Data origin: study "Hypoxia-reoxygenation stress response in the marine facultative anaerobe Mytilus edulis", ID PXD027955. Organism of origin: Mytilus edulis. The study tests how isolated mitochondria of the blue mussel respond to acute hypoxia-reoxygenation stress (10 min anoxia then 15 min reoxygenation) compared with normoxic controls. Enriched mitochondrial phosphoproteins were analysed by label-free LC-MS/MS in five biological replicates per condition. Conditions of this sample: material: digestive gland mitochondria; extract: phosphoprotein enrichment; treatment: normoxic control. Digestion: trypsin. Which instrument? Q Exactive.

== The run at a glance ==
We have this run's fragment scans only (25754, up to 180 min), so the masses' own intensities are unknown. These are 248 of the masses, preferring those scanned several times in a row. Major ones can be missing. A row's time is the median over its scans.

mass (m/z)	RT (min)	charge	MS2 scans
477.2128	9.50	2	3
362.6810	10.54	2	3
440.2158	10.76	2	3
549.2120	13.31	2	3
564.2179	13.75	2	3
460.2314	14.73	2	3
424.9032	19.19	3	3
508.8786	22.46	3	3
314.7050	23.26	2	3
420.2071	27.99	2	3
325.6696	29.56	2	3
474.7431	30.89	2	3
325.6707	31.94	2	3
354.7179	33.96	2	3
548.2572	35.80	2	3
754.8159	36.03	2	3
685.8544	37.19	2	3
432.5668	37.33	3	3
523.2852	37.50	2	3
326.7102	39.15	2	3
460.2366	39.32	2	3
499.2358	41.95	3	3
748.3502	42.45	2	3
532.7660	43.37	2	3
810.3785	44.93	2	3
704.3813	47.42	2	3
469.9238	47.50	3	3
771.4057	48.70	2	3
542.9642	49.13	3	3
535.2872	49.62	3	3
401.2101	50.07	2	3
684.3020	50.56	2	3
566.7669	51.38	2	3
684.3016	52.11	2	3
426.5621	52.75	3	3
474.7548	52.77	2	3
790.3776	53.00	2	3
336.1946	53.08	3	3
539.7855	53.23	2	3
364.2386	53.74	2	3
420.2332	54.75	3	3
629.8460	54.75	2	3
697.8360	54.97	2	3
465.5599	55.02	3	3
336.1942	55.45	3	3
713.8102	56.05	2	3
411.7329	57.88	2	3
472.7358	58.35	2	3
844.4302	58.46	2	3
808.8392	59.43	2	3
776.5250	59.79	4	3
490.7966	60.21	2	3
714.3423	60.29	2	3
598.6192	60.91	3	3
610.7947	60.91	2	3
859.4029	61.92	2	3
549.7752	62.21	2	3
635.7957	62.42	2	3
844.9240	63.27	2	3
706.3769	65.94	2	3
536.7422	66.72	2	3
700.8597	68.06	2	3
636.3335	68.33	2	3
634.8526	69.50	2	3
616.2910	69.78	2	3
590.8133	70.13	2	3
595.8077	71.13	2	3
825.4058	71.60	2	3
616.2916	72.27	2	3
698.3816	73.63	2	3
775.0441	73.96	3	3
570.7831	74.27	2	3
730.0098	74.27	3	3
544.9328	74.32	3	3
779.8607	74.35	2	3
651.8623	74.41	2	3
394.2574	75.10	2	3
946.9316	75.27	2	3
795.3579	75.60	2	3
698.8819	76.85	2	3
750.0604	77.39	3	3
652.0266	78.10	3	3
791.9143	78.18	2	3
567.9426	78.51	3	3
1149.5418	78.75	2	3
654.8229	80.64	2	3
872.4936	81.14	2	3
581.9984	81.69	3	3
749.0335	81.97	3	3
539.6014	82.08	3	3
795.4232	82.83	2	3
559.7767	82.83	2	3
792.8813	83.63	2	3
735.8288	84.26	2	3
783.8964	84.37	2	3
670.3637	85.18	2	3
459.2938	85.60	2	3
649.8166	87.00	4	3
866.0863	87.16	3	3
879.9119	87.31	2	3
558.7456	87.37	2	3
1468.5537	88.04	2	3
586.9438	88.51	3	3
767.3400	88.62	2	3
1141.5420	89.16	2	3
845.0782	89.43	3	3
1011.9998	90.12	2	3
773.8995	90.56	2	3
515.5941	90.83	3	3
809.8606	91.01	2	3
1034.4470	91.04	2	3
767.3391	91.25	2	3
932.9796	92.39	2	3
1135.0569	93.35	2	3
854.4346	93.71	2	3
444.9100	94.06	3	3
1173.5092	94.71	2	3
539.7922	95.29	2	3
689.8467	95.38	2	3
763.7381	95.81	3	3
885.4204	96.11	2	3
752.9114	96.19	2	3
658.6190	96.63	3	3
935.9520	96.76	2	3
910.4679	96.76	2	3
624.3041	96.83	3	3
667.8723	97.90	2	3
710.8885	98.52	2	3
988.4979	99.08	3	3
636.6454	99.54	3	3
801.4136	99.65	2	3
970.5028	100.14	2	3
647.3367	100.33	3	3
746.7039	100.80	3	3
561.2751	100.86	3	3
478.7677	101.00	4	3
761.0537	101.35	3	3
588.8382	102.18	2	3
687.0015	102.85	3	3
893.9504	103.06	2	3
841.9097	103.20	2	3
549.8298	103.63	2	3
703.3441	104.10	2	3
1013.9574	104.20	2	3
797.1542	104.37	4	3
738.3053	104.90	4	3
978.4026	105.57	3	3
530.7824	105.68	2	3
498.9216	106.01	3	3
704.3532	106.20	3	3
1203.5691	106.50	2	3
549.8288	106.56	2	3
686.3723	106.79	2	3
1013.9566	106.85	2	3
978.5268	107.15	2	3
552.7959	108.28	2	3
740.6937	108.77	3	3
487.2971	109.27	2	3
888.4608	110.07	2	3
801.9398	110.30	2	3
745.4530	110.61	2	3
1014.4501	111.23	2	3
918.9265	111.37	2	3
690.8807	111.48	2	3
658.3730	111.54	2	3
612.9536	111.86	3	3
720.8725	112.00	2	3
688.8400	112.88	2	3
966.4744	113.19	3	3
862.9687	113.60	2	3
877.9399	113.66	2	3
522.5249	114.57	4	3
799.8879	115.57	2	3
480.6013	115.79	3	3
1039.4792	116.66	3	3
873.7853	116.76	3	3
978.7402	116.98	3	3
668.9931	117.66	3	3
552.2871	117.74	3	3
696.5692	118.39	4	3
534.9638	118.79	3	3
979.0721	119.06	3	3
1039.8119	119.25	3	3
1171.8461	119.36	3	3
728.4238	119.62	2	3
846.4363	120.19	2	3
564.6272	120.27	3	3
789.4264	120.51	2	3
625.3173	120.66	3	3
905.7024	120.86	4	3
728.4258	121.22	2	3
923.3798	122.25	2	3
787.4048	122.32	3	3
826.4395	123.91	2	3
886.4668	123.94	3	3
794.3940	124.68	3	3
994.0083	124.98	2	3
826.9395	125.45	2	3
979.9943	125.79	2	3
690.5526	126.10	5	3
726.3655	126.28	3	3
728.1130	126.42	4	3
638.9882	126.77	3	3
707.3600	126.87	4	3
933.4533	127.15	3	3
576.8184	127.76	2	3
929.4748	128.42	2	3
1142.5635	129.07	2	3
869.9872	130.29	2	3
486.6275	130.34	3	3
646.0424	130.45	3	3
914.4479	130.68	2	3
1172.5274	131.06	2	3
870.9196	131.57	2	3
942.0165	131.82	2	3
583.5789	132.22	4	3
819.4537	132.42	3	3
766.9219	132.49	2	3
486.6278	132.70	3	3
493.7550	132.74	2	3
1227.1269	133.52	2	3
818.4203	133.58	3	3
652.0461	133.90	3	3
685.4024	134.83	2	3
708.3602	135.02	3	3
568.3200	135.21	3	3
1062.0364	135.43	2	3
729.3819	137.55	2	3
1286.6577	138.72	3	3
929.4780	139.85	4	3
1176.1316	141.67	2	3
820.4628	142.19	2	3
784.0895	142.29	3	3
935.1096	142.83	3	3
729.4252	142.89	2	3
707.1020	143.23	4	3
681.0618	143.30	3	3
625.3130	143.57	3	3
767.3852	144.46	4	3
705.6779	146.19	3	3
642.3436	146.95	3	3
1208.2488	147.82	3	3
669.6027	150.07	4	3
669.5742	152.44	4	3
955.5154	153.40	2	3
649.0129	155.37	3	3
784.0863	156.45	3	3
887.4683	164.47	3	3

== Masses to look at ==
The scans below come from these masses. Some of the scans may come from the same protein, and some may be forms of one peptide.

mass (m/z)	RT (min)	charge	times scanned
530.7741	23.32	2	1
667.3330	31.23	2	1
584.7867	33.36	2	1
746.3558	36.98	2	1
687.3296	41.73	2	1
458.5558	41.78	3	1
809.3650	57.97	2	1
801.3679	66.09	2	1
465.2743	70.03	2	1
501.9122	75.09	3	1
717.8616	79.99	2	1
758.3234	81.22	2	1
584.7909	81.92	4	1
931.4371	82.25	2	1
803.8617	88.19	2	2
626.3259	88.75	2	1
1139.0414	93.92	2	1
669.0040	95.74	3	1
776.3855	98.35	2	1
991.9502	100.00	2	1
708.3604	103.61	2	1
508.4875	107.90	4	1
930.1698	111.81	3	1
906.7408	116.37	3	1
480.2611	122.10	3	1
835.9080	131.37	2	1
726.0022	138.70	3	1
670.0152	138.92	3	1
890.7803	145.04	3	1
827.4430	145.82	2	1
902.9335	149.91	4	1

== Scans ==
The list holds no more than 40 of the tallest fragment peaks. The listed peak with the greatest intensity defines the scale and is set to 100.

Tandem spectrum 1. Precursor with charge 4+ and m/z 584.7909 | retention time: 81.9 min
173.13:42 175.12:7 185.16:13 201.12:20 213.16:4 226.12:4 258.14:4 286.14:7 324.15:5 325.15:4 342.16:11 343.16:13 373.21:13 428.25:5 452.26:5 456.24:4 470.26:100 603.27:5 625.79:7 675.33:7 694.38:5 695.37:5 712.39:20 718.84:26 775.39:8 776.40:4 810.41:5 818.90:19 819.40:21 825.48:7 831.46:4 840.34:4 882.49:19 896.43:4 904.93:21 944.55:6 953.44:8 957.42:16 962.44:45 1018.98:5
Interpretation: SIVIDGDSISVHRPSFYC[Carbamidomethyl]QR 0.99
From: PIP5K (MEDL_25884, A0A8S3RTT8)
Fragment assignments: 173.13 [a2] | 175.12 [y1] | 185.16 [int IV-CO] | 201.12 [b2] | 213.16 [int IV] | 286.14 [int IDG] | 625.79 [y9^2] | 675.33 [y10^2] | 718.84 [y11^2] | 775.39 [y12^2] | 818.90 [y13^2] | 819.40 [y13^2 isotope] | 904.93 [y15^2] | 953.44 [y16-H2O^2] | 957.42 [y7] | 962.44 [y16^2] | 1018.98 [y17^2]

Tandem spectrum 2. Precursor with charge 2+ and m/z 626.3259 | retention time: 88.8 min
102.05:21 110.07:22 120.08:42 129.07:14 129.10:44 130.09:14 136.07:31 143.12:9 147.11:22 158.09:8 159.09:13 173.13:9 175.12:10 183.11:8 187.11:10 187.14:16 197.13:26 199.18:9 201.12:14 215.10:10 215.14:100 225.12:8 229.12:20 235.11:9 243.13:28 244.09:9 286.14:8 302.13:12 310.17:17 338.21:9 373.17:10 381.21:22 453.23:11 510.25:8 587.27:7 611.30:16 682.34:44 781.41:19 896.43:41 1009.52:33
Interpretation: EILDVATEAYK 0.99
From: ARHGAP5 (MEDL_21869, A0A8S3RMI4)
Fragment assignments: 102.05 [a1] | 129.10 [y1-H2O] | 130.09 [y1-NH3] | 136.07 [immonium Y] | 147.11 [y1] | 187.11 [int DV-CO] | 201.12 [int LD-CO] | 215.10 [int DV] | 215.14 [a2] | 225.12 [b2-H2O] | 229.12 [int LD] | 235.11 [int AY] | 243.13 [b2] | 286.14 [int DVA] | 302.13 [int ATE] | 310.17 [y2] | 338.21 [b3-H2O] | 373.17 [int ATEA] | 381.21 [y3] | 453.23 [b4-H2O] | 510.25 [y4] | 611.30 [y5] | 682.34 [y6] | 781.41 [y7] | 896.43 [y8] | 1009.52 [y9]

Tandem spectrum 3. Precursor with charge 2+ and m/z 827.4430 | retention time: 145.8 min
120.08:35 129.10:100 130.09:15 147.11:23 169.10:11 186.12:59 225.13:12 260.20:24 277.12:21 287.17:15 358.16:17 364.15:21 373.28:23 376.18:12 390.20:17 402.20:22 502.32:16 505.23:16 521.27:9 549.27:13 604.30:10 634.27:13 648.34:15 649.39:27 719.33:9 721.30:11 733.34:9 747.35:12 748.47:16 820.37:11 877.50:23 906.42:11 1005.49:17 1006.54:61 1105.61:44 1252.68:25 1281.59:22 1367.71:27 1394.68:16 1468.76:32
Interpretation: GKTDFVEEVFELIK 0.99
From: TFAM (MEDL_12468, A0A8S3QLQ9)
Fragment assignments: 120.08 [immonium F] | 129.10 [y1-H2O] | 130.09 [y1-NH3] | 147.11 [y1] | 169.10 [b2-NH3] | 186.12 [b2] | 260.20 [y2] | 277.12 [int FE] | 287.17 [b3] | 358.16 [int VEE] | 364.15 [int TDF] | 373.28 [y3] | 376.18 [int FVE] | 390.20 [int FEL] | 402.20 [b4] | 502.32 [y4] | 505.23 [int FVEE] | 521.27 [a5] | 549.27 [b5] | 648.34 [b6] | 649.39 [y5] | 877.50 [y7] | 906.42 [b8] | 1005.49 [b9] | 1006.54 [y8] | 1105.61 [y9] | 1252.68 [y10] | 1281.59 [b11] | 1367.71 [y11] | 1394.68 [b12] | 1468.76 [y12]

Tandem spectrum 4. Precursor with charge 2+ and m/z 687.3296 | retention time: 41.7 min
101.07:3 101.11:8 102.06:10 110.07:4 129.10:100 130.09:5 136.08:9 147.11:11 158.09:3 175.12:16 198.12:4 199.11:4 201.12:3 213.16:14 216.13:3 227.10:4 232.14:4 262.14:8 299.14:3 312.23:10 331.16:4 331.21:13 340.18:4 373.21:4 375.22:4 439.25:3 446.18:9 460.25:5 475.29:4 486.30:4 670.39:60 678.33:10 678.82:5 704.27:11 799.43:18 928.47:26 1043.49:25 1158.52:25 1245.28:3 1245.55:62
Interpretation: KSDDEEPIEVGR 0.99
From: PRKAR (MEDL_32287, A0A8S3SAD6)
Fragment assignments: 101.11 [a1] | 102.06 [immonium E] | 158.09 [y1-NH3] | 175.12 [y1] | 198.12 [b2-H2O] | 199.11 [b2-NH3] | 216.13 [b2] | 227.10 [int EP] | 232.14 [y2] | 331.16 [b3] | 331.21 [y3] | 340.18 [int EPI] | 439.25 [int PIEV] | 446.18 [b4] | 460.25 [y4] | 670.39 [y6] | 678.33 [parent-H2O^2] | 678.82 [parent-NH3^2] | 704.27 [b6] | 799.43 [y7] | 928.47 [y8] | 1043.49 [y9] | 1158.52 [y10] | 1245.55 [y11]

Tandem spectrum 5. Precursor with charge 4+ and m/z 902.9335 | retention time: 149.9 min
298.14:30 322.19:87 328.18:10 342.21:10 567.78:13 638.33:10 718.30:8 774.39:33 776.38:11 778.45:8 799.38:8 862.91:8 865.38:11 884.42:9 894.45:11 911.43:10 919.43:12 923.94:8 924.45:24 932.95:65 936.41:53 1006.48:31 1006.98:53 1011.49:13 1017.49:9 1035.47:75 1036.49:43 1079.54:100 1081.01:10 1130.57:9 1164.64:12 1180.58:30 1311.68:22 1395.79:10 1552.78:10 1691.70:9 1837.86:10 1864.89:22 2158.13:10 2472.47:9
Interpretation: DVLM[Oxidation]QDFAVVESVFFPSEGSNLTPAHHLSDFR picked at isotope +1 0.90
From: PIP5K (MEDL_25884, A0A8S3RTT8)
Fragment assignments: 322.19 [y2] | 328.18 [b3] | 638.33 [y11-H2O^2] | 718.30 [b6] | 774.39 [y6] | 776.38 [y14^2] | 865.38 [b7] | 884.42 [y16^2] | 911.43 [y7] | 923.94 [y17-H2O^2] | 924.45 [y17-NH3^2] | 932.95 [y17^2] | 936.41 [b8] | 1006.48 [y18^2] | 1006.98 [y18^2 isotope] | 1035.47 [b9] | 1079.54 [y9] | 1180.58 [y10] | 1864.89 [y17]

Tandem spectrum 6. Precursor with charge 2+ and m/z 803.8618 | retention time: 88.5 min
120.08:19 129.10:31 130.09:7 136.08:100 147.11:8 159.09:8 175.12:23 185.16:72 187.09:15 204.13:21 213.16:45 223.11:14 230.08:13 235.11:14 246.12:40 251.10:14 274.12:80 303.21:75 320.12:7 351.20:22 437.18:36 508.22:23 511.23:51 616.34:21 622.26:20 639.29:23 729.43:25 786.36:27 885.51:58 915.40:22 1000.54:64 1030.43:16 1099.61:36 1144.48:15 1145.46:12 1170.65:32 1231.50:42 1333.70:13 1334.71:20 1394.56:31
Interpretation: LVYSNDEFQC[Carbamidomethyl]FGK 0.99
From: ARHGAP5 (MEDL_21869, A0A8S3RMI4)
Fragment assignments: 120.08 [immonium F] | 129.10 [y1-H2O] | 130.09 [y1-NH3] | 136.08 [immonium Y] | 147.11 [y1] | 185.16 [a2] | 204.13 [y2] | 213.16 [b2] | 223.11 [int YS-CO] | 230.08 [int ND] | 251.10 [int YS] | 351.20 [y3] | 511.23 [y4] | 622.26 [y5-NH3] | 639.29 [y5] | 786.36 [y6] | 915.40 [y7] | 1030.43 [y8] | 1144.48 [y9] | 1231.50 [y10] | 1394.56 [y11]

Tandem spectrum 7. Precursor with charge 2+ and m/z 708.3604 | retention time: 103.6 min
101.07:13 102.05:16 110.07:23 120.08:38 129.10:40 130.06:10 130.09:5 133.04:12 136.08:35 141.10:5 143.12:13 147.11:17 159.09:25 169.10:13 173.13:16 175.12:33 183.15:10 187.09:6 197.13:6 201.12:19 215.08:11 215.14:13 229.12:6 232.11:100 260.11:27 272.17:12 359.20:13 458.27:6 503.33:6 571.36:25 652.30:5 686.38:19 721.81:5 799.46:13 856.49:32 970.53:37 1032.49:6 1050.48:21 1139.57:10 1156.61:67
Interpretation: C[Carbamidomethyl]VWNGIDLVSPR 0.99
From: SRCR domain-containing protein (MEDL_37353, A0A8S3SWP0)
Fragment assignments: 133.04 [a1] | 159.09 [immonium W] | 175.12 [y1] | 201.12 [int ID-CO] | 229.12 [int ID] | 232.11 [a2] | 260.11 [b2] | 272.17 [y2] | 359.20 [y3] | 458.27 [y4] | 571.36 [y5] | 686.38 [y6] | 799.46 [y7] | 856.49 [y8] | 970.53 [y9] | 1139.57 [y10-NH3] | 1156.61 [y10]

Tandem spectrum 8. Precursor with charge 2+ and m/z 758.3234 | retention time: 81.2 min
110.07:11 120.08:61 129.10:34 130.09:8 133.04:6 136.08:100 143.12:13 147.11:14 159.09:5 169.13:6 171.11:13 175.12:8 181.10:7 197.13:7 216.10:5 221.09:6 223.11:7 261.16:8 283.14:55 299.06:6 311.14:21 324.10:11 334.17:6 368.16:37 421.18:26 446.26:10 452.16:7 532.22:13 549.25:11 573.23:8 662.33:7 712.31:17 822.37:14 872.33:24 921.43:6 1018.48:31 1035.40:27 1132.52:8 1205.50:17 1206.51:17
Interpretation: FYGLYC[Carbamidomethyl]YQC[Carbamidomethyl]GGK 0.99
From: PIP5K (MEDL_25884, A0A8S3RTT8)
Fragment assignments: 120.08 [immonium F] | 129.10 [y1-H2O] | 130.09 [y1-NH3] | 133.04 [immonium C(cam)] | 136.08 [immonium Y] | 143.12 [int GL-CO] | 147.11 [y1] | 171.11 [int GL] | 221.09 [int YG] | 261.16 [y3] | 283.14 [a2] | 311.14 [b2] | 324.10 [int YC[Carbamidomethyl]] | 334.17 [int YGL] | 368.16 [b3] | 421.18 [y4] | 452.16 [int C[Carbamidomethyl]YQ] | 532.22 [y5-NH3] | 549.25 [y5] | 712.31 [y6] | 872.33 [y7] | 1035.40 [y8] | 1205.50 [y10] | 1206.51 [y10 isotope]

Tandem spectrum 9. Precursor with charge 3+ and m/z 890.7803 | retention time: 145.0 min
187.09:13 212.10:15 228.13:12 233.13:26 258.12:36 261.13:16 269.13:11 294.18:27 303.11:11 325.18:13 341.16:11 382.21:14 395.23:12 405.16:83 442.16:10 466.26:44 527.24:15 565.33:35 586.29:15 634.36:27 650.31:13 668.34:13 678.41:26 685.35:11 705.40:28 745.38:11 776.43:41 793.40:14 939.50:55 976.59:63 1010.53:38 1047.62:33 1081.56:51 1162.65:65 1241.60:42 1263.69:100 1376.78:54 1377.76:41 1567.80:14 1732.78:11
Interpretation: GTDNALLSLYGPNLC[Carbamidomethyl]AAYAAC[Carbamidomethyl]LLTK 0.90
From: ATP-dependent (S)-NAD(P)H-hydrate dehydratase (MEDL_22262, A0A8S3RT37)
Fragment assignments: 269.13 [int GPN] | 303.11 [int C[Carbamidomethyl]AA] | 325.18 [int PNL] | 382.21 [int GPNL] | 442.16 [b5-NH3] | 634.36 [y5] | 685.35 [b7] | 705.40 [y6] | 776.43 [y7] | 939.50 [y8] | 1010.53 [y9] | 1081.56 [y10] | 1241.60 [y11]

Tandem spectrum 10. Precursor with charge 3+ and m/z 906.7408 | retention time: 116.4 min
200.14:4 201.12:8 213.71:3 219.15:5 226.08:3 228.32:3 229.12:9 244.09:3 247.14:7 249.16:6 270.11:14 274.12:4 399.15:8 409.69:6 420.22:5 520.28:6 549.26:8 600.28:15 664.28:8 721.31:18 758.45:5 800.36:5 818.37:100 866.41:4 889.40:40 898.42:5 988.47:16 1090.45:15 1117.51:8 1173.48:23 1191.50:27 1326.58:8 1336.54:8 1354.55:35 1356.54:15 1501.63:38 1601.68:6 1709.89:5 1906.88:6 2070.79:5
Interpretation: YIADHPDYDTYFVEVAPGDESWK picked at isotope +1 0.99
From: ARHGAP5 (MEDL_21869, A0A8S3RMI4)
Fragment assignments: 201.12 [int VE-CO] | 219.15 [int FV-CO] | 229.12 [int VE] | 247.14 [int FV] | 249.16 [a2] | 270.11 [int PGD] | 274.12 [int SW] | 399.15 [int PGDE] | 409.69 [y7^2] | 420.22 [y3] | 549.26 [y4] | 600.28 [b5] | 664.28 [y5] | 721.31 [y6] | 800.36 [y7-H2O] | 818.37 [y7] | 889.40 [y8] | 988.47 [y9] | 1090.45 [b9] | 1117.51 [y10] | 1173.48 [b10-H2O] | 1191.50 [b10] | 1336.54 [b11-H2O] | 1354.55 [b11] | 1501.63 [b12]

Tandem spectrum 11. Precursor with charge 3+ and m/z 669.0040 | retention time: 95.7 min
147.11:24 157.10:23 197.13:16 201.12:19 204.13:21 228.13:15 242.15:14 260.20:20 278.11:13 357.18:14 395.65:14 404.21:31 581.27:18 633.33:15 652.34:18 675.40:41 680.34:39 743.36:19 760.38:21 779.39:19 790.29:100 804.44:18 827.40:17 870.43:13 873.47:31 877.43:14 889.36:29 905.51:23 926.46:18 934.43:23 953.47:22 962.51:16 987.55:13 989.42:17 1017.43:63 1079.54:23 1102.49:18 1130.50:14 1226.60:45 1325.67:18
Interpretation: VGADLSHVFC[Propionamide]TEGASTVIK 0.75 / another sequence or form 0.25
From: ATP-dependent (S)-NAD(P)H-hydrate dehydratase (MEDL_22262, A0A8S3RT37), if the peptide is right
Fragment assignments: 147.11 [y1] | 157.10 [b2] | 228.13 [b3] | 260.20 [y2] | 357.18 [int GADL] | 652.34 [a7] | 675.40 [y7] | 680.34 [b7] | 779.39 [b8] | 804.44 [y8] | 926.46 [b9] | 953.47 [y18^2] | 1079.54 [y10] | 1226.60 [y11] | 1325.67 [y12]

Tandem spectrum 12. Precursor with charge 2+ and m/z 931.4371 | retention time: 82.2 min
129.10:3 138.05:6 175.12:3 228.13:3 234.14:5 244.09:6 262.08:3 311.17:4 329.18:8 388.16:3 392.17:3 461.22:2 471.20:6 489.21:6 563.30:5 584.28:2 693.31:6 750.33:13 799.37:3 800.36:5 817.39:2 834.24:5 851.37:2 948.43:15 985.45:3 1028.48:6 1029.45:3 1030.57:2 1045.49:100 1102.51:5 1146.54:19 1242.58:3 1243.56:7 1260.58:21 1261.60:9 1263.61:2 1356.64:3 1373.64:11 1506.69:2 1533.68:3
Interpretation: GGLTC[Carbamidomethyl]LNTPPTGPGFGC[Carbamidomethyl]R 0.99
From: NDUFV2 (MEDL_39194, A0A8S3T3R2)
Fragment assignments: 175.12 [y1] | 228.13 [b3] | 262.08 [int TC[Carbamidomethyl]] | 311.17 [b4-H2O] | 329.18 [b4] | 388.16 [int C[Carbamidomethyl]LN] | 392.17 [y3] | 461.22 [a5] | 471.20 [b5-H2O] | 489.21 [b5] | 584.28 [b6-H2O] | 693.31 [y6] | 750.33 [y7] | 799.37 [b8-H2O] | 800.36 [b8-NH3] | 817.39 [b8] | 851.37 [y8] | 948.43 [y9] | 1028.48 [y10-NH3] | 1045.49 [y10] | 1146.54 [y11] | 1242.58 [y12-H2O] | 1243.56 [y12-NH3] | 1260.58 [y12] | 1356.64 [y13-NH3] | 1373.64 [y13] | 1533.68 [y14]

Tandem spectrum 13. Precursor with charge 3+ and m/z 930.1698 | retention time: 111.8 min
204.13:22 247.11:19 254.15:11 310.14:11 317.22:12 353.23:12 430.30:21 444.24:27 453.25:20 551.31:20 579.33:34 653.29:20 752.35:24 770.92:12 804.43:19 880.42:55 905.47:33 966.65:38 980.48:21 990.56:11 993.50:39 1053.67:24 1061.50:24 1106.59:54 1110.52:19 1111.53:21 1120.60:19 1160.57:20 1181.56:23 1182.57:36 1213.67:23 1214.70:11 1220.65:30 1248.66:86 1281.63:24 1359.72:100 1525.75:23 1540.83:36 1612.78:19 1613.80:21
Interpretation: PVRPEPQTITEPTEC[Carbamidomethyl]SPLNLVLLGK 0.90
From: ARHGAP5 (MEDL_21869, A0A8S3RMI4)
Fragment assignments: 204.13 [y2] | 317.22 [y3] | 353.23 [b3] | 430.30 [y4] | 444.24 [b8-H2O^2] | 453.25 [b8^2] | 551.31 [b10-H2O^2] | 579.33 [b5] | 770.92 [y14^2] | 804.43 [b7] | 905.47 [b8] | 966.65 [y9] | 1053.67 [y10] | 1220.65 [a11] | 1248.66 [b11] | 1540.83 [y14]

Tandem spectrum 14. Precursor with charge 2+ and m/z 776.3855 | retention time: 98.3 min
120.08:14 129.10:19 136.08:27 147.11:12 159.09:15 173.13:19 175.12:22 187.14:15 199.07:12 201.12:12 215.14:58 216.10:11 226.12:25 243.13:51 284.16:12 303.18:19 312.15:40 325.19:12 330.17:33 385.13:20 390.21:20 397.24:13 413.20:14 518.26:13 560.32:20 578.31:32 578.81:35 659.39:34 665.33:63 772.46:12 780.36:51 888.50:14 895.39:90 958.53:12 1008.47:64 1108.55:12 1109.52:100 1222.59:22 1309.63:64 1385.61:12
Interpretation: LESLTLDDFQSQR 0.99
From: DNAJC10 (MEDL_41270, A0A8S3TCF6)
Fragment assignments: 120.08 [immonium F] | 173.13 [int SL-CO] | 175.12 [y1] | 201.12 [int SL] | 215.14 [a2] | 216.10 [int QS] | 243.13 [b2] | 303.18 [y2] | 312.15 [b3-H2O] | 330.17 [b3] | 390.21 [y3] | 518.26 [y4] | 665.33 [y5] | 780.36 [y6] | 895.39 [y7] | 1008.47 [y8] | 1109.52 [y9] | 1222.59 [y10] | 1309.63 [y11]

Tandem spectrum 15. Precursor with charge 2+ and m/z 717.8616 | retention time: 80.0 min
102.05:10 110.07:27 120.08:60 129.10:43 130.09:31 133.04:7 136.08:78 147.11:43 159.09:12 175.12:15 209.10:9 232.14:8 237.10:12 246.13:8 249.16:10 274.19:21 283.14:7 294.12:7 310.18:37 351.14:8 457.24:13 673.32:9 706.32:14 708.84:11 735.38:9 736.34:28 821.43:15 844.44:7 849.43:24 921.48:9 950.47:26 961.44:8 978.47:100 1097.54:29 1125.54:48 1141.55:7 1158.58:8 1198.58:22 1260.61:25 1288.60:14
Interpretation: RPMTSYLEFYK 0.99
From: TFAM (MEDL_12468, A0A8S3QLQ9)
Fragment assignments: 102.05 [immonium E] | 120.08 [immonium F] | 129.10 [y1-H2O] | 130.09 [y1-NH3] | 136.08 [immonium Y] | 147.11 [y1] | 310.18 [y2] | 457.24 [y3] | 736.34 [b6] | 821.43 [a7] | 849.43 [b7] | 950.47 [a8] | 961.44 [b8-NH3] | 978.47 [b8] | 1097.54 [a9] | 1125.54 [b9] | 1260.61 [a10] | 1288.60 [b10]

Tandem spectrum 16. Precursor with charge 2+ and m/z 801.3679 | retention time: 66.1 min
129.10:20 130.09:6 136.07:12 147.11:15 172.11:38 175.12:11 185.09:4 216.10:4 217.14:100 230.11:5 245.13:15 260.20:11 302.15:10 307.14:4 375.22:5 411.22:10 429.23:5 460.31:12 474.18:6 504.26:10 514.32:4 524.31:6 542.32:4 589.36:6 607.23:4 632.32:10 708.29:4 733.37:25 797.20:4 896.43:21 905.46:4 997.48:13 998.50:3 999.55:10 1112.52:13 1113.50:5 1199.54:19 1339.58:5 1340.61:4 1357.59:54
Interpretation: MIGTSDTYTQEDIK 0.99
From: ARHGAP5 (MEDL_21869, A0A8S3RMI4)
Fragment assignments: 129.10 [y1-H2O] | 130.09 [y1-NH3] | 136.07 [immonium Y] | 147.11 [y1] | 217.14 [a2] | 230.11 [int TQ] | 245.13 [b2] | 260.20 [y2] | 302.15 [b3] | 375.22 [y3] | 474.18 [int TQED] | 504.26 [y4] | 632.32 [y5] | 733.37 [y6] | 896.43 [y7] | 997.48 [y8] | 1112.52 [y9] | 1199.54 [y10] | 1339.58 [y12-H2O] | 1357.59 [y12]

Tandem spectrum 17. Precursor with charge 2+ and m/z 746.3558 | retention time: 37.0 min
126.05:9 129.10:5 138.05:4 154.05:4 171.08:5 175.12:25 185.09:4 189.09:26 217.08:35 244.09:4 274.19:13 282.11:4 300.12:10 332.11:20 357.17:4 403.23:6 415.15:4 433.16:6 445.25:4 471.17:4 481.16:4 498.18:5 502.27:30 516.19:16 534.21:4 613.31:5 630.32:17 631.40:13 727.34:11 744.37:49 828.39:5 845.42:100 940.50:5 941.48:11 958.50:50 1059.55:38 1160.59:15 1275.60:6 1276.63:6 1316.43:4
Interpretation: SEDTTLTNQGGNVR 0.99
From: PIP5K (MEDL_25884, A0A8S3RTT8)
Fragment assignments: 175.12 [y1] | 189.09 [a2] | 217.08 [b2] | 274.19 [y2] | 332.11 [b3] | 415.15 [b4-H2O] | 433.16 [b4] | 445.25 [y4] | 502.27 [y5] | 516.19 [b5-H2O] | 534.21 [b5] | 613.31 [y6-NH3] | 727.34 [y7-NH3] | 744.37 [y7] | 828.39 [y8-NH3] | 845.42 [y8] | 940.50 [y9-H2O] | 941.48 [y9-NH3] | 958.50 [y9] | 1059.55 [y10] | 1160.59 [y11]

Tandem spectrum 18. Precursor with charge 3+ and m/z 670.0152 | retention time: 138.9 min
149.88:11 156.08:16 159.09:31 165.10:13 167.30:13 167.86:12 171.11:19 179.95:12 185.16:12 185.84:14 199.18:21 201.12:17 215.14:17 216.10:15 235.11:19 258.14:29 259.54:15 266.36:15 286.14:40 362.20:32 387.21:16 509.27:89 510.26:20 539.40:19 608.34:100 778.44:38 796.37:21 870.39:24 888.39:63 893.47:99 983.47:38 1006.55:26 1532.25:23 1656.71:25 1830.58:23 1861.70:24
Interpretation: no peptide assigned

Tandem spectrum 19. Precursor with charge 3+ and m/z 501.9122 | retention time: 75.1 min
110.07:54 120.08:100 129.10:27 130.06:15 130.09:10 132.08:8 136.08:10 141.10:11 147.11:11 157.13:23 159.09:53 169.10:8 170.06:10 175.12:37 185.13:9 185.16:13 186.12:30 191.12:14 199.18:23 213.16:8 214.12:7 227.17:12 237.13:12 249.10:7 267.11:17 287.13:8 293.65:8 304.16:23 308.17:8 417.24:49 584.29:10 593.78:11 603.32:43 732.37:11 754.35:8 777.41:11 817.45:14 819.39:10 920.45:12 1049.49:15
Interpretation: FAVHETSEWLER 0.99
From: ATP-dependent (S)-NAD(P)H-hydrate dehydratase (MEDL_22262, A0A8S3RT37)
Fragment assignments: 110.07 [immonium H] | 120.08 [immonium F] | 159.09 [immonium W] | 175.12 [y1] | 191.12 [a2] | 237.13 [int VH] | 249.10 [int HE-H2O] | 267.11 [int HE] | 287.13 [y2-NH3] | 293.65 [y4-NH3^2] | 304.16 [y2] | 308.17 [int AVH] | 417.24 [y3] | 593.78 [y9^2] | 603.32 [y4] | 732.37 [y5] | 754.35 [b7-H2O] | 819.39 [y6] | 920.45 [y7] | 1049.49 [y8]

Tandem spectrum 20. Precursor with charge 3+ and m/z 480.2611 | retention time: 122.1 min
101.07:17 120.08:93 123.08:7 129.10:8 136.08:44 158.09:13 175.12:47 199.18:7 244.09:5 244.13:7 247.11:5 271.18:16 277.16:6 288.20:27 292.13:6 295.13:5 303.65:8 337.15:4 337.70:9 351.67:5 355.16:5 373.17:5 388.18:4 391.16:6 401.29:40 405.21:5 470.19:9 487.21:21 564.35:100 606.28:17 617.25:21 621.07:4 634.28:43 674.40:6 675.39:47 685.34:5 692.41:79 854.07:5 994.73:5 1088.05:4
Interpretation: DKENFLQYLLR 0.99
From: SRCR domain-containing protein (MEDL_37353, A0A8S3SWP0)
Fragment assignments: 101.07 [immonium Q] | 120.08 [immonium F] | 136.08 [immonium Y] | 158.09 [y1-NH3] | 175.12 [y1] | 244.09 [int EN] | 244.13 [b2] | 271.18 [y2-NH3] | 277.16 [int YL] | 288.20 [y2] | 292.13 [int QY] | 355.16 [b3-H2O] | 373.17 [b3] | 391.16 [int ENF] | 401.29 [y3] | 405.21 [int LQY] | 470.19 [b4-NH3] | 487.21 [b4] | 564.35 [y4] | 606.28 [a5] | 617.25 [b5-NH3] | 634.28 [b5] | 675.39 [y5-NH3] | 692.41 [y5]

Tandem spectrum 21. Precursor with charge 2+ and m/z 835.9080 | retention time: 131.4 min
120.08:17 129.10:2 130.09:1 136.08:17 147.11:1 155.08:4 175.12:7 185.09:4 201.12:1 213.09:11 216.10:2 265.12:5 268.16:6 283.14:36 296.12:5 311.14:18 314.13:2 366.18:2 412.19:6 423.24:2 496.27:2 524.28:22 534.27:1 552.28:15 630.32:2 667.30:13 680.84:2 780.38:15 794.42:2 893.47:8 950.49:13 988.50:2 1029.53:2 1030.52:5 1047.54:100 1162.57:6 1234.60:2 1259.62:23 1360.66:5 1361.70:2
Interpretation: FYTPDPGLLDEFTR 0.99
From: FARP2 (MEDL_32697, A0A8S3SGU1)
Fragment assignments: 120.08 [immonium F] | 136.08 [immonium Y] | 155.08 [int PG] | 175.12 [y1] | 185.09 [int PD-CO] | 213.09 [int PD] | 265.12 [int YT] | 268.16 [int PGL] | 283.14 [a2] | 296.12 [int TPD-H2O] | 311.14 [b2] | 314.13 [int TPD] | 412.19 [b3] | 423.24 [y3] | 496.27 [int PGLLD] | 524.28 [y9^2] | 534.27 [y4-H2O] | 552.28 [y4] | 667.30 [y5] | 680.84 [y12^2] | 780.38 [y6] | 893.47 [y7] | 950.49 [y8] | 1029.53 [y9-H2O] | 1030.52 [y9-NH3] | 1047.54 [y9] | 1162.57 [y10] | 1259.62 [y11] | 1360.66 [y12]

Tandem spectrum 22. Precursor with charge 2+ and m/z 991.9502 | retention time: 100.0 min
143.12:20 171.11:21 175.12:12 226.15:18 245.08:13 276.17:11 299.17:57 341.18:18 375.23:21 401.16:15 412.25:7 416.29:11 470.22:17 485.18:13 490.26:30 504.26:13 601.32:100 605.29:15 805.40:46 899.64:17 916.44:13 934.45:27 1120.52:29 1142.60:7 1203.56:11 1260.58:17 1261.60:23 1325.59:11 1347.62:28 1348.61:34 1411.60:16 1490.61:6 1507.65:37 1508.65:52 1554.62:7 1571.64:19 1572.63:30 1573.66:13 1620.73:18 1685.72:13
Interpretation: AVQIC[Carbamidomethyl]SGM[Oxidation]WESLDDVTR 0.99
From: TFAM (MEDL_12468, A0A8S3QLQ9)
Fragment assignments: 143.12 [a2] | 171.11 [b2] | 175.12 [y1] | 276.17 [y2] | 299.17 [b3] | 375.23 [y3] | 412.25 [b4] | 490.26 [y4] | 605.29 [y5] | 805.40 [y7] | 916.44 [y8-H2O] | 934.45 [y8] | 1120.52 [y9] | 1203.56 [y10-CH4SO] | 1260.58 [y11-CH4SO] | 1347.62 [y12-CH4SO] | 1348.61 [y12-CH4SO isotope] | 1411.60 [y12] | 1507.65 [y13-CH4SO] | 1508.65 [y13-CH4SO isotope] | 1554.62 [y13-NH3] | 1571.64 [y13] | 1572.63 [y13 isotope] | 1620.73 [y14-CH4SO]

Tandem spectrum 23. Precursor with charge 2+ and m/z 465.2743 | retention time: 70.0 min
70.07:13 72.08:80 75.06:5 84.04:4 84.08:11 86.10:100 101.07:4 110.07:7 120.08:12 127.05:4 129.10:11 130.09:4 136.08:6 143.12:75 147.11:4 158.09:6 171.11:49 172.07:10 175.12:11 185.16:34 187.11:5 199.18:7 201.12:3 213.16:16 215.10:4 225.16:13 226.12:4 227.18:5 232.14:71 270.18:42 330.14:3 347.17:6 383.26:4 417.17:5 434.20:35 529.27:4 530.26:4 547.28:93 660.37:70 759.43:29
Interpretation: GIVILSDGR 0.99
From: B box-type domain-containing protein (MEDL_58965, A0A8S3UWK2)
Fragment assignments: 72.08 [immonium V] | 86.10 [immonium L/I] | 143.12 [a2] | 158.09 [y1-NH3] | 171.11 [b2] | 175.12 [y1] | 185.16 [int IV-CO] | 199.18 [int IL-CO] | 201.12 [int LS] | 213.16 [int IV] | 227.18 [int IL] | 232.14 [y2] | 270.18 [b3] | 330.14 [y3-NH3] | 347.17 [y3] | 383.26 [b4] | 417.17 [y4-NH3] | 434.20 [y4] | 529.27 [y5-H2O] | 530.26 [y5-NH3] | 547.28 [y5] | 660.37 [y6] | 759.43 [y7]

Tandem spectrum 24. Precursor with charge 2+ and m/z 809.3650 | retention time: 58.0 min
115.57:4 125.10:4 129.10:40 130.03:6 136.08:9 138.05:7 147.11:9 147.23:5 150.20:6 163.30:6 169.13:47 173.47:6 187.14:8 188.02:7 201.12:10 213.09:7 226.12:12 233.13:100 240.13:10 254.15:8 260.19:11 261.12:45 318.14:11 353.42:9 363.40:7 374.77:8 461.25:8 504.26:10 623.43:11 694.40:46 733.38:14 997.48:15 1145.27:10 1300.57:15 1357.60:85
Compared with scan 16, this peptide measures about 15.99 Da heavier. The peaks in common include that scan's y1, y2, y4, y6, y8 and y12. Shifted by that mass: that scan's b2 to 261.12, b3 to 318.14.
Interpretation: M[Oxidation]IGTSDTYTQEDIK 0.99
From: ARHGAP5 (MEDL_21869, A0A8S3RMI4)
Fragment assignments: 129.10 [y1-H2O] | 136.08 [immonium Y] | 147.11 [y1] | 233.13 [a2] | 254.15 [b3-CH4SO] | 260.19 [y2] | 261.12 [b2] | 318.14 [b3] | 504.26 [y4] | 733.38 [y6] | 997.48 [y8] | 1300.57 [y11] | 1357.60 [y12]

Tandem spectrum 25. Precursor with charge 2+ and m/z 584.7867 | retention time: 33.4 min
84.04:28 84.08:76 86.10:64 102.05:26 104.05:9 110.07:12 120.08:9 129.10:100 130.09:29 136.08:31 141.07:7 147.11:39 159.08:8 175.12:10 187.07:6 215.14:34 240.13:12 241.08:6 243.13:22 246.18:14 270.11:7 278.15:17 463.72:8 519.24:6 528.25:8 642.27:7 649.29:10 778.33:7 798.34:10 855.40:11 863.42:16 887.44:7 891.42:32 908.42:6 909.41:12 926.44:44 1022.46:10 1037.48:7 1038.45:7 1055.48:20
Interpretation: LEAYREEMK 0.99
From: TFAM (MEDL_12468, A0A8S3QLQ9)
Fragment assignments: 84.04 [immonium E-H2O] | 84.08 [immonium K-NH3] | 86.10 [immonium L/I] | 102.05 [immonium E] | 104.05 [immonium M] | 129.10 [y1-H2O] | 130.09 [y1-NH3] | 136.08 [immonium Y] | 147.11 [y1] | 215.14 [a2] | 243.13 [b2] | 278.15 [y2] | 463.72 [y7^2] | 519.24 [y8-H2O^2] | 528.25 [y8^2] | 855.40 [y6] | 863.42 [a7] | 891.42 [b7] | 908.42 [y7-H2O] | 909.41 [y7-NH3] | 926.44 [y7] | 1022.46 [b8] | 1037.48 [y8-H2O] | 1038.45 [y8-NH3] | 1055.48 [y8]

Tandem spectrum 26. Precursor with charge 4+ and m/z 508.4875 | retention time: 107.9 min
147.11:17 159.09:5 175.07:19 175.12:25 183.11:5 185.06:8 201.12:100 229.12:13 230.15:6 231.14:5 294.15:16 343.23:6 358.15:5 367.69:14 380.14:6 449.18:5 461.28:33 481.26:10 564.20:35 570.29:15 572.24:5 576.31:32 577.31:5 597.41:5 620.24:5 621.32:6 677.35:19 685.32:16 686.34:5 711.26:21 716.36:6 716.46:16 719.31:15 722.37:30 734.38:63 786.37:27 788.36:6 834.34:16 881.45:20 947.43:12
Interpretation: DSDFGHYVDLFGTDSAKR picked at isotope +1 0.90
From: ARHGAP5 (MEDL_21869, A0A8S3RMI4)
Fragment assignments: 175.07 [a2] | 175.12 [y1] | 185.06 [b2-H2O] | 231.14 [y4^2] | 358.15 [int GHY] | 367.69 [y7^2] | 461.28 [y4] | 576.31 [y5] | 677.35 [y6] | 734.38 [y7] | 881.45 [y8]

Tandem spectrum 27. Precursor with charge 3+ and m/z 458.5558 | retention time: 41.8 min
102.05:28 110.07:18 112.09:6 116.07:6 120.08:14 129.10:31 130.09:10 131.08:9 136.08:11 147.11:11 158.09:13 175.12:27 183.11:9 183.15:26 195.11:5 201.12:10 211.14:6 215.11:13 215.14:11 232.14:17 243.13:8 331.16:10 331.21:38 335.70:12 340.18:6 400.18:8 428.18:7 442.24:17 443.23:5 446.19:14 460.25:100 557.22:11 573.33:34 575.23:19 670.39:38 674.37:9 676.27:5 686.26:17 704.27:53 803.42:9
Same neutral mass as scan 4, at another charge and at about the same time. Recurring here: that scan's b3, b4, b6, y1, y2, y3, y4 and y6.
Interpretation: KSDDEEPIEVGR 0.99
From: PRKAR (MEDL_32287, A0A8S3SAD6)
Fragment assignments: 102.05 [immonium E] | 112.09 [immonium R-NH3] | 158.09 [y1-NH3] | 175.12 [y1] | 183.15 [int PI-CO] | 211.14 [int PI] | 215.11 [y2-NH3] | 215.14 [int IE-CO] | 232.14 [y2] | 243.13 [int IE] | 331.16 [b3] | 331.21 [y3] | 335.70 [y6^2] | 340.18 [int EPI] | 428.18 [b4-H2O] | 442.24 [y4-H2O] | 446.19 [b4] | 460.25 [y4] | 557.22 [b5-H2O] | 573.33 [y5] | 575.23 [b5] | 670.39 [y6] | 676.27 [a6] | 686.26 [b6-H2O] | 704.27 [b6]

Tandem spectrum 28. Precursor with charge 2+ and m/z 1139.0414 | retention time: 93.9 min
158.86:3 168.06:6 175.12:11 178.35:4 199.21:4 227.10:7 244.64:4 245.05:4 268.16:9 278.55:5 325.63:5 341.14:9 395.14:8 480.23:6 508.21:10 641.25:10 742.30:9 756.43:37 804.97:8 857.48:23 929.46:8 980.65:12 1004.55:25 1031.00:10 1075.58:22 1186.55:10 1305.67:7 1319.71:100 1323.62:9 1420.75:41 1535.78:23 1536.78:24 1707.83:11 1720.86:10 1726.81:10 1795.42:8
Interpretation: DTPENNADTPFAFTPENIKR 0.99
From: NDUFV2 (MEDL_39194, A0A8S3T3R2)
Fragment assignments: 175.12 [y1] | 227.10 [int PE] | 341.14 [int PEN] | 641.25 [int PENNAD] | 742.30 [b7] | 756.43 [y6] | 857.48 [y7] | 1004.55 [y8] | 1031.00 [y18^2] | 1075.58 [y9] | 1319.71 [y11] | 1420.75 [y12] | 1535.78 [y13] | 1536.78 [y13 isotope] | 1720.86 [y15]

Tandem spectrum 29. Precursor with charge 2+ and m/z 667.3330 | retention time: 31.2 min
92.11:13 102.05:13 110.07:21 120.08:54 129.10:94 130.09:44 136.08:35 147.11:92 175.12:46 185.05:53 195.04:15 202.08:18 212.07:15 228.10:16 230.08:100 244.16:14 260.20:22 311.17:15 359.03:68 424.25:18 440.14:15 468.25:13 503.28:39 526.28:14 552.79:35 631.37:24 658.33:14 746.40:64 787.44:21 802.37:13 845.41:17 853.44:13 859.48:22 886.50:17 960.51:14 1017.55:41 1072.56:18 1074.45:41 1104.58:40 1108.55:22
Interpretation: DNSGTIDKNELK 0.99
From: PDCD6 (MEDL_6868, A0A8S3Q8U1)
Fragment assignments: 102.05 [immonium E] | 129.10 [y1-H2O] | 130.09 [y1-NH3] | 147.11 [y1] | 202.08 [a2] | 212.07 [b2-H2O] | 230.08 [b2] | 260.20 [y2] | 503.28 [y4] | 552.79 [y10^2] | 631.37 [y5] | 658.33 [parent-H2O^2] | 746.40 [y6] | 859.48 [y7] | 1017.55 [y9] | 1074.45 [b10] | 1104.58 [y10]

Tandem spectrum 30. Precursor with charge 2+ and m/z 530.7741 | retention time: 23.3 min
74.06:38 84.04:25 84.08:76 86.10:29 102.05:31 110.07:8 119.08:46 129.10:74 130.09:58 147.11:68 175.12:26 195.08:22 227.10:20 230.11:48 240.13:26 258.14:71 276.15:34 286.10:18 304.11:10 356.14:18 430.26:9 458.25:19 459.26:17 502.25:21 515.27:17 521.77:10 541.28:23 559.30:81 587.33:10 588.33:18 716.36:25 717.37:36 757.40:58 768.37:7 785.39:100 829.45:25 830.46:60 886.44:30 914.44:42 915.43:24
Interpretation: not identified

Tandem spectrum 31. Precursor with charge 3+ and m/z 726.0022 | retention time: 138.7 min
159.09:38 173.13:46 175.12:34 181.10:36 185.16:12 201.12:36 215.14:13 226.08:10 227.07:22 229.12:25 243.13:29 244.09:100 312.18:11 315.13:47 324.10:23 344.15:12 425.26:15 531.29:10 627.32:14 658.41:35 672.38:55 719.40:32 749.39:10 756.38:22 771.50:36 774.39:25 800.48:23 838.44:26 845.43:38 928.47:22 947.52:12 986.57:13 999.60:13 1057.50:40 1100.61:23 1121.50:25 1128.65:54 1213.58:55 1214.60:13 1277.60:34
Interpretation: DQAIDDLQGVEM[Oxidation]AFSDLHR 0.99
From: Transforming acidic coiled-coil-containing protein 1 (MEDL_64226, A0A8S3V5Q7)
Fragment assignments: 175.12 [y1] | 226.08 [b2-H2O] | 227.07 [b2-NH3] | 244.09 [b2] | 312.18 [y2] | 315.13 [b3] | 344.15 [int IDD] | 425.26 [y3] | 627.32 [y5] | 756.38 [y6-H2O] | 774.39 [y6] | 845.43 [y7] | 928.47 [y8-CH4SO] | 1057.50 [y9-CH4SO] | 1121.50 [y9] | 1277.60 [y11]

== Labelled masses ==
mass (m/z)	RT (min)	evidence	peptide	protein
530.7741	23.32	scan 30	unknown	-
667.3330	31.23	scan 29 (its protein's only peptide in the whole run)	DNSGTIDKNELK	PDCD6 (A0A8S3Q8U1) (rests on one peptide)
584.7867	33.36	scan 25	LEAYREEMK	TFAM (A0A8S3QLQ9)
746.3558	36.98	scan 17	SEDTTLTNQGGNVR	PIP5K (A0A8S3RTT8)
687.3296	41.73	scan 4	KSDDEEPIEVGR	PRKAR (A0A8S3SAD6)
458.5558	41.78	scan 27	KSDDEEPIEVGR	PRKAR (A0A8S3SAD6)
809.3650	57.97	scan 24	M[Oxidation]IGTSDTYTQEDIK	ARHGAP5 (A0A8S3RMI4)
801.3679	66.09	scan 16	MIGTSDTYTQEDIK	ARHGAP5 (A0A8S3RMI4)
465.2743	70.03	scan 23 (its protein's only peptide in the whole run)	GIVILSDGR	B box-type domain-containing protein (A0A8S3UWK2) (rests on one peptide)
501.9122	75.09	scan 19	FAVHETSEWLER	ATP-dependent (S)-NAD(P)H-hydrate dehydratase (A0A8S3RT37)
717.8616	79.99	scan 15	RPMTSYLEFYK	TFAM (A0A8S3QLQ9)
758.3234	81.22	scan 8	FYGLYC[Carbamidomethyl]YQC[Carbamidomethyl]GGK	PIP5K (A0A8S3RTT8)
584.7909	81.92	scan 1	SIVIDGDSISVHRPSFYC[Carbamidomethyl]QR	PIP5K (A0A8S3RTT8)
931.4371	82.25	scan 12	GGLTC[Carbamidomethyl]LNTPPTGPGFGC[Carbamidomethyl]R	NDUFV2 (A0A8S3T3R2)
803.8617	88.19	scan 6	LVYSNDEFQC[Carbamidomethyl]FGK	ARHGAP5 (A0A8S3RMI4)
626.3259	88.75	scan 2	EILDVATEAYK	ARHGAP5 (A0A8S3RMI4)
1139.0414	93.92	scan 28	DTPENNADTPFAFTPENIKR	NDUFV2 (A0A8S3T3R2)
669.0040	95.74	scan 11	VGADLSHVFC[Propionamide]TEGASTVIK (uncertain)	ATP-dependent (S)-NAD(P)H-hydrate dehydratase (A0A8S3RT37), if the peptide is right
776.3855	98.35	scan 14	LESLTLDDFQSQR	DNAJC10 (A0A8S3TCF6)
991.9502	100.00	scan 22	AVQIC[Carbamidomethyl]SGM[Oxidation]WESLDDVTR	TFAM (A0A8S3QLQ9)
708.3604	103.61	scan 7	C[Carbamidomethyl]VWNGIDLVSPR	SRCR domain-containing protein (A0A8S3SWP0)
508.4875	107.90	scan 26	DSDFGHYVDLFGTDSAKR picked at isotope +1	ARHGAP5 (A0A8S3RMI4)
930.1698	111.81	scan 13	PVRPEPQTITEPTEC[Carbamidomethyl]SPLNLVLLGK	ARHGAP5 (A0A8S3RMI4)
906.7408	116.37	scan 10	YIADHPDYDTYFVEVAPGDESWK picked at isotope +1	ARHGAP5 (A0A8S3RMI4)
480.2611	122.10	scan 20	DKENFLQYLLR	SRCR domain-containing protein (A0A8S3SWP0)
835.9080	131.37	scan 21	FYTPDPGLLDEFTR	FARP2 (A0A8S3SGU1)
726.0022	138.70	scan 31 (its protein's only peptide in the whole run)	DQAIDDLQGVEM[Oxidation]AFSDLHR	Transforming acidic coiled-coil-containing protein 1 (A0A8S3V5Q7) (rests on one peptide)
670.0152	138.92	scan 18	unknown	-
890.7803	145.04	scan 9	GTDNALLSLYGPNLC[Carbamidomethyl]AAYAAC[Carbamidomethyl]LLTK	ATP-dependent (S)-NAD(P)H-hydrate dehydratase (A0A8S3RT37)
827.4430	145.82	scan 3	GKTDFVEEVFELIK	TFAM (A0A8S3QLQ9)
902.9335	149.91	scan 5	DVLM[Oxidation]QDFAVVESVFFPSEGSNLTPAHHLSDFR picked at isotope +1	PIP5K (A0A8S3RTT8)

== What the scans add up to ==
- Scans 1, 5, 8 and 17: 4 peptides of PIP5K (MEDL_25884, A0A8S3RTT8). These scans cover residues 110-141, 229-240, 453-472 and 699-712 of its 749 residues.
- Scans 2, 6, 10, 13, 16, 24 and 26: 6 peptides of ARHGAP5 (MEDL_21869, A0A8S3RMI4). These scans cover residues 268-278, 302-319, 369-391, 509-522, 582-606 and 619-631 of its 1408 residues.
- Scans 3, 15, 22 and 25: 4 peptides of TFAM (MEDL_12468, A0A8S3QLQ9). These scans cover residues 56-66, 88-104, 115-123 and 251-264 of its 273 residues.
- Scans 7 and 20: 2 peptides of SRCR domain-containing protein (MEDL_37353, A0A8S3SWP0). These scans cover residues 470-481 and 984-994 of its 1489 residues.
- Scans 9 and 19: 2 peptides of ATP-dependent (S)-NAD(P)H-hydrate dehydratase (MEDL_22262, A0A8S3RT37). These scans cover residues 119-130 and 282-306 of its 338 residues. Scan 11 may belong here too.
- Scans 12 and 28: 2 peptides of NDUFV2 (MEDL_39194, A0A8S3T3R2). These scans cover residues 37-56 and 228-245 of its 248 residues.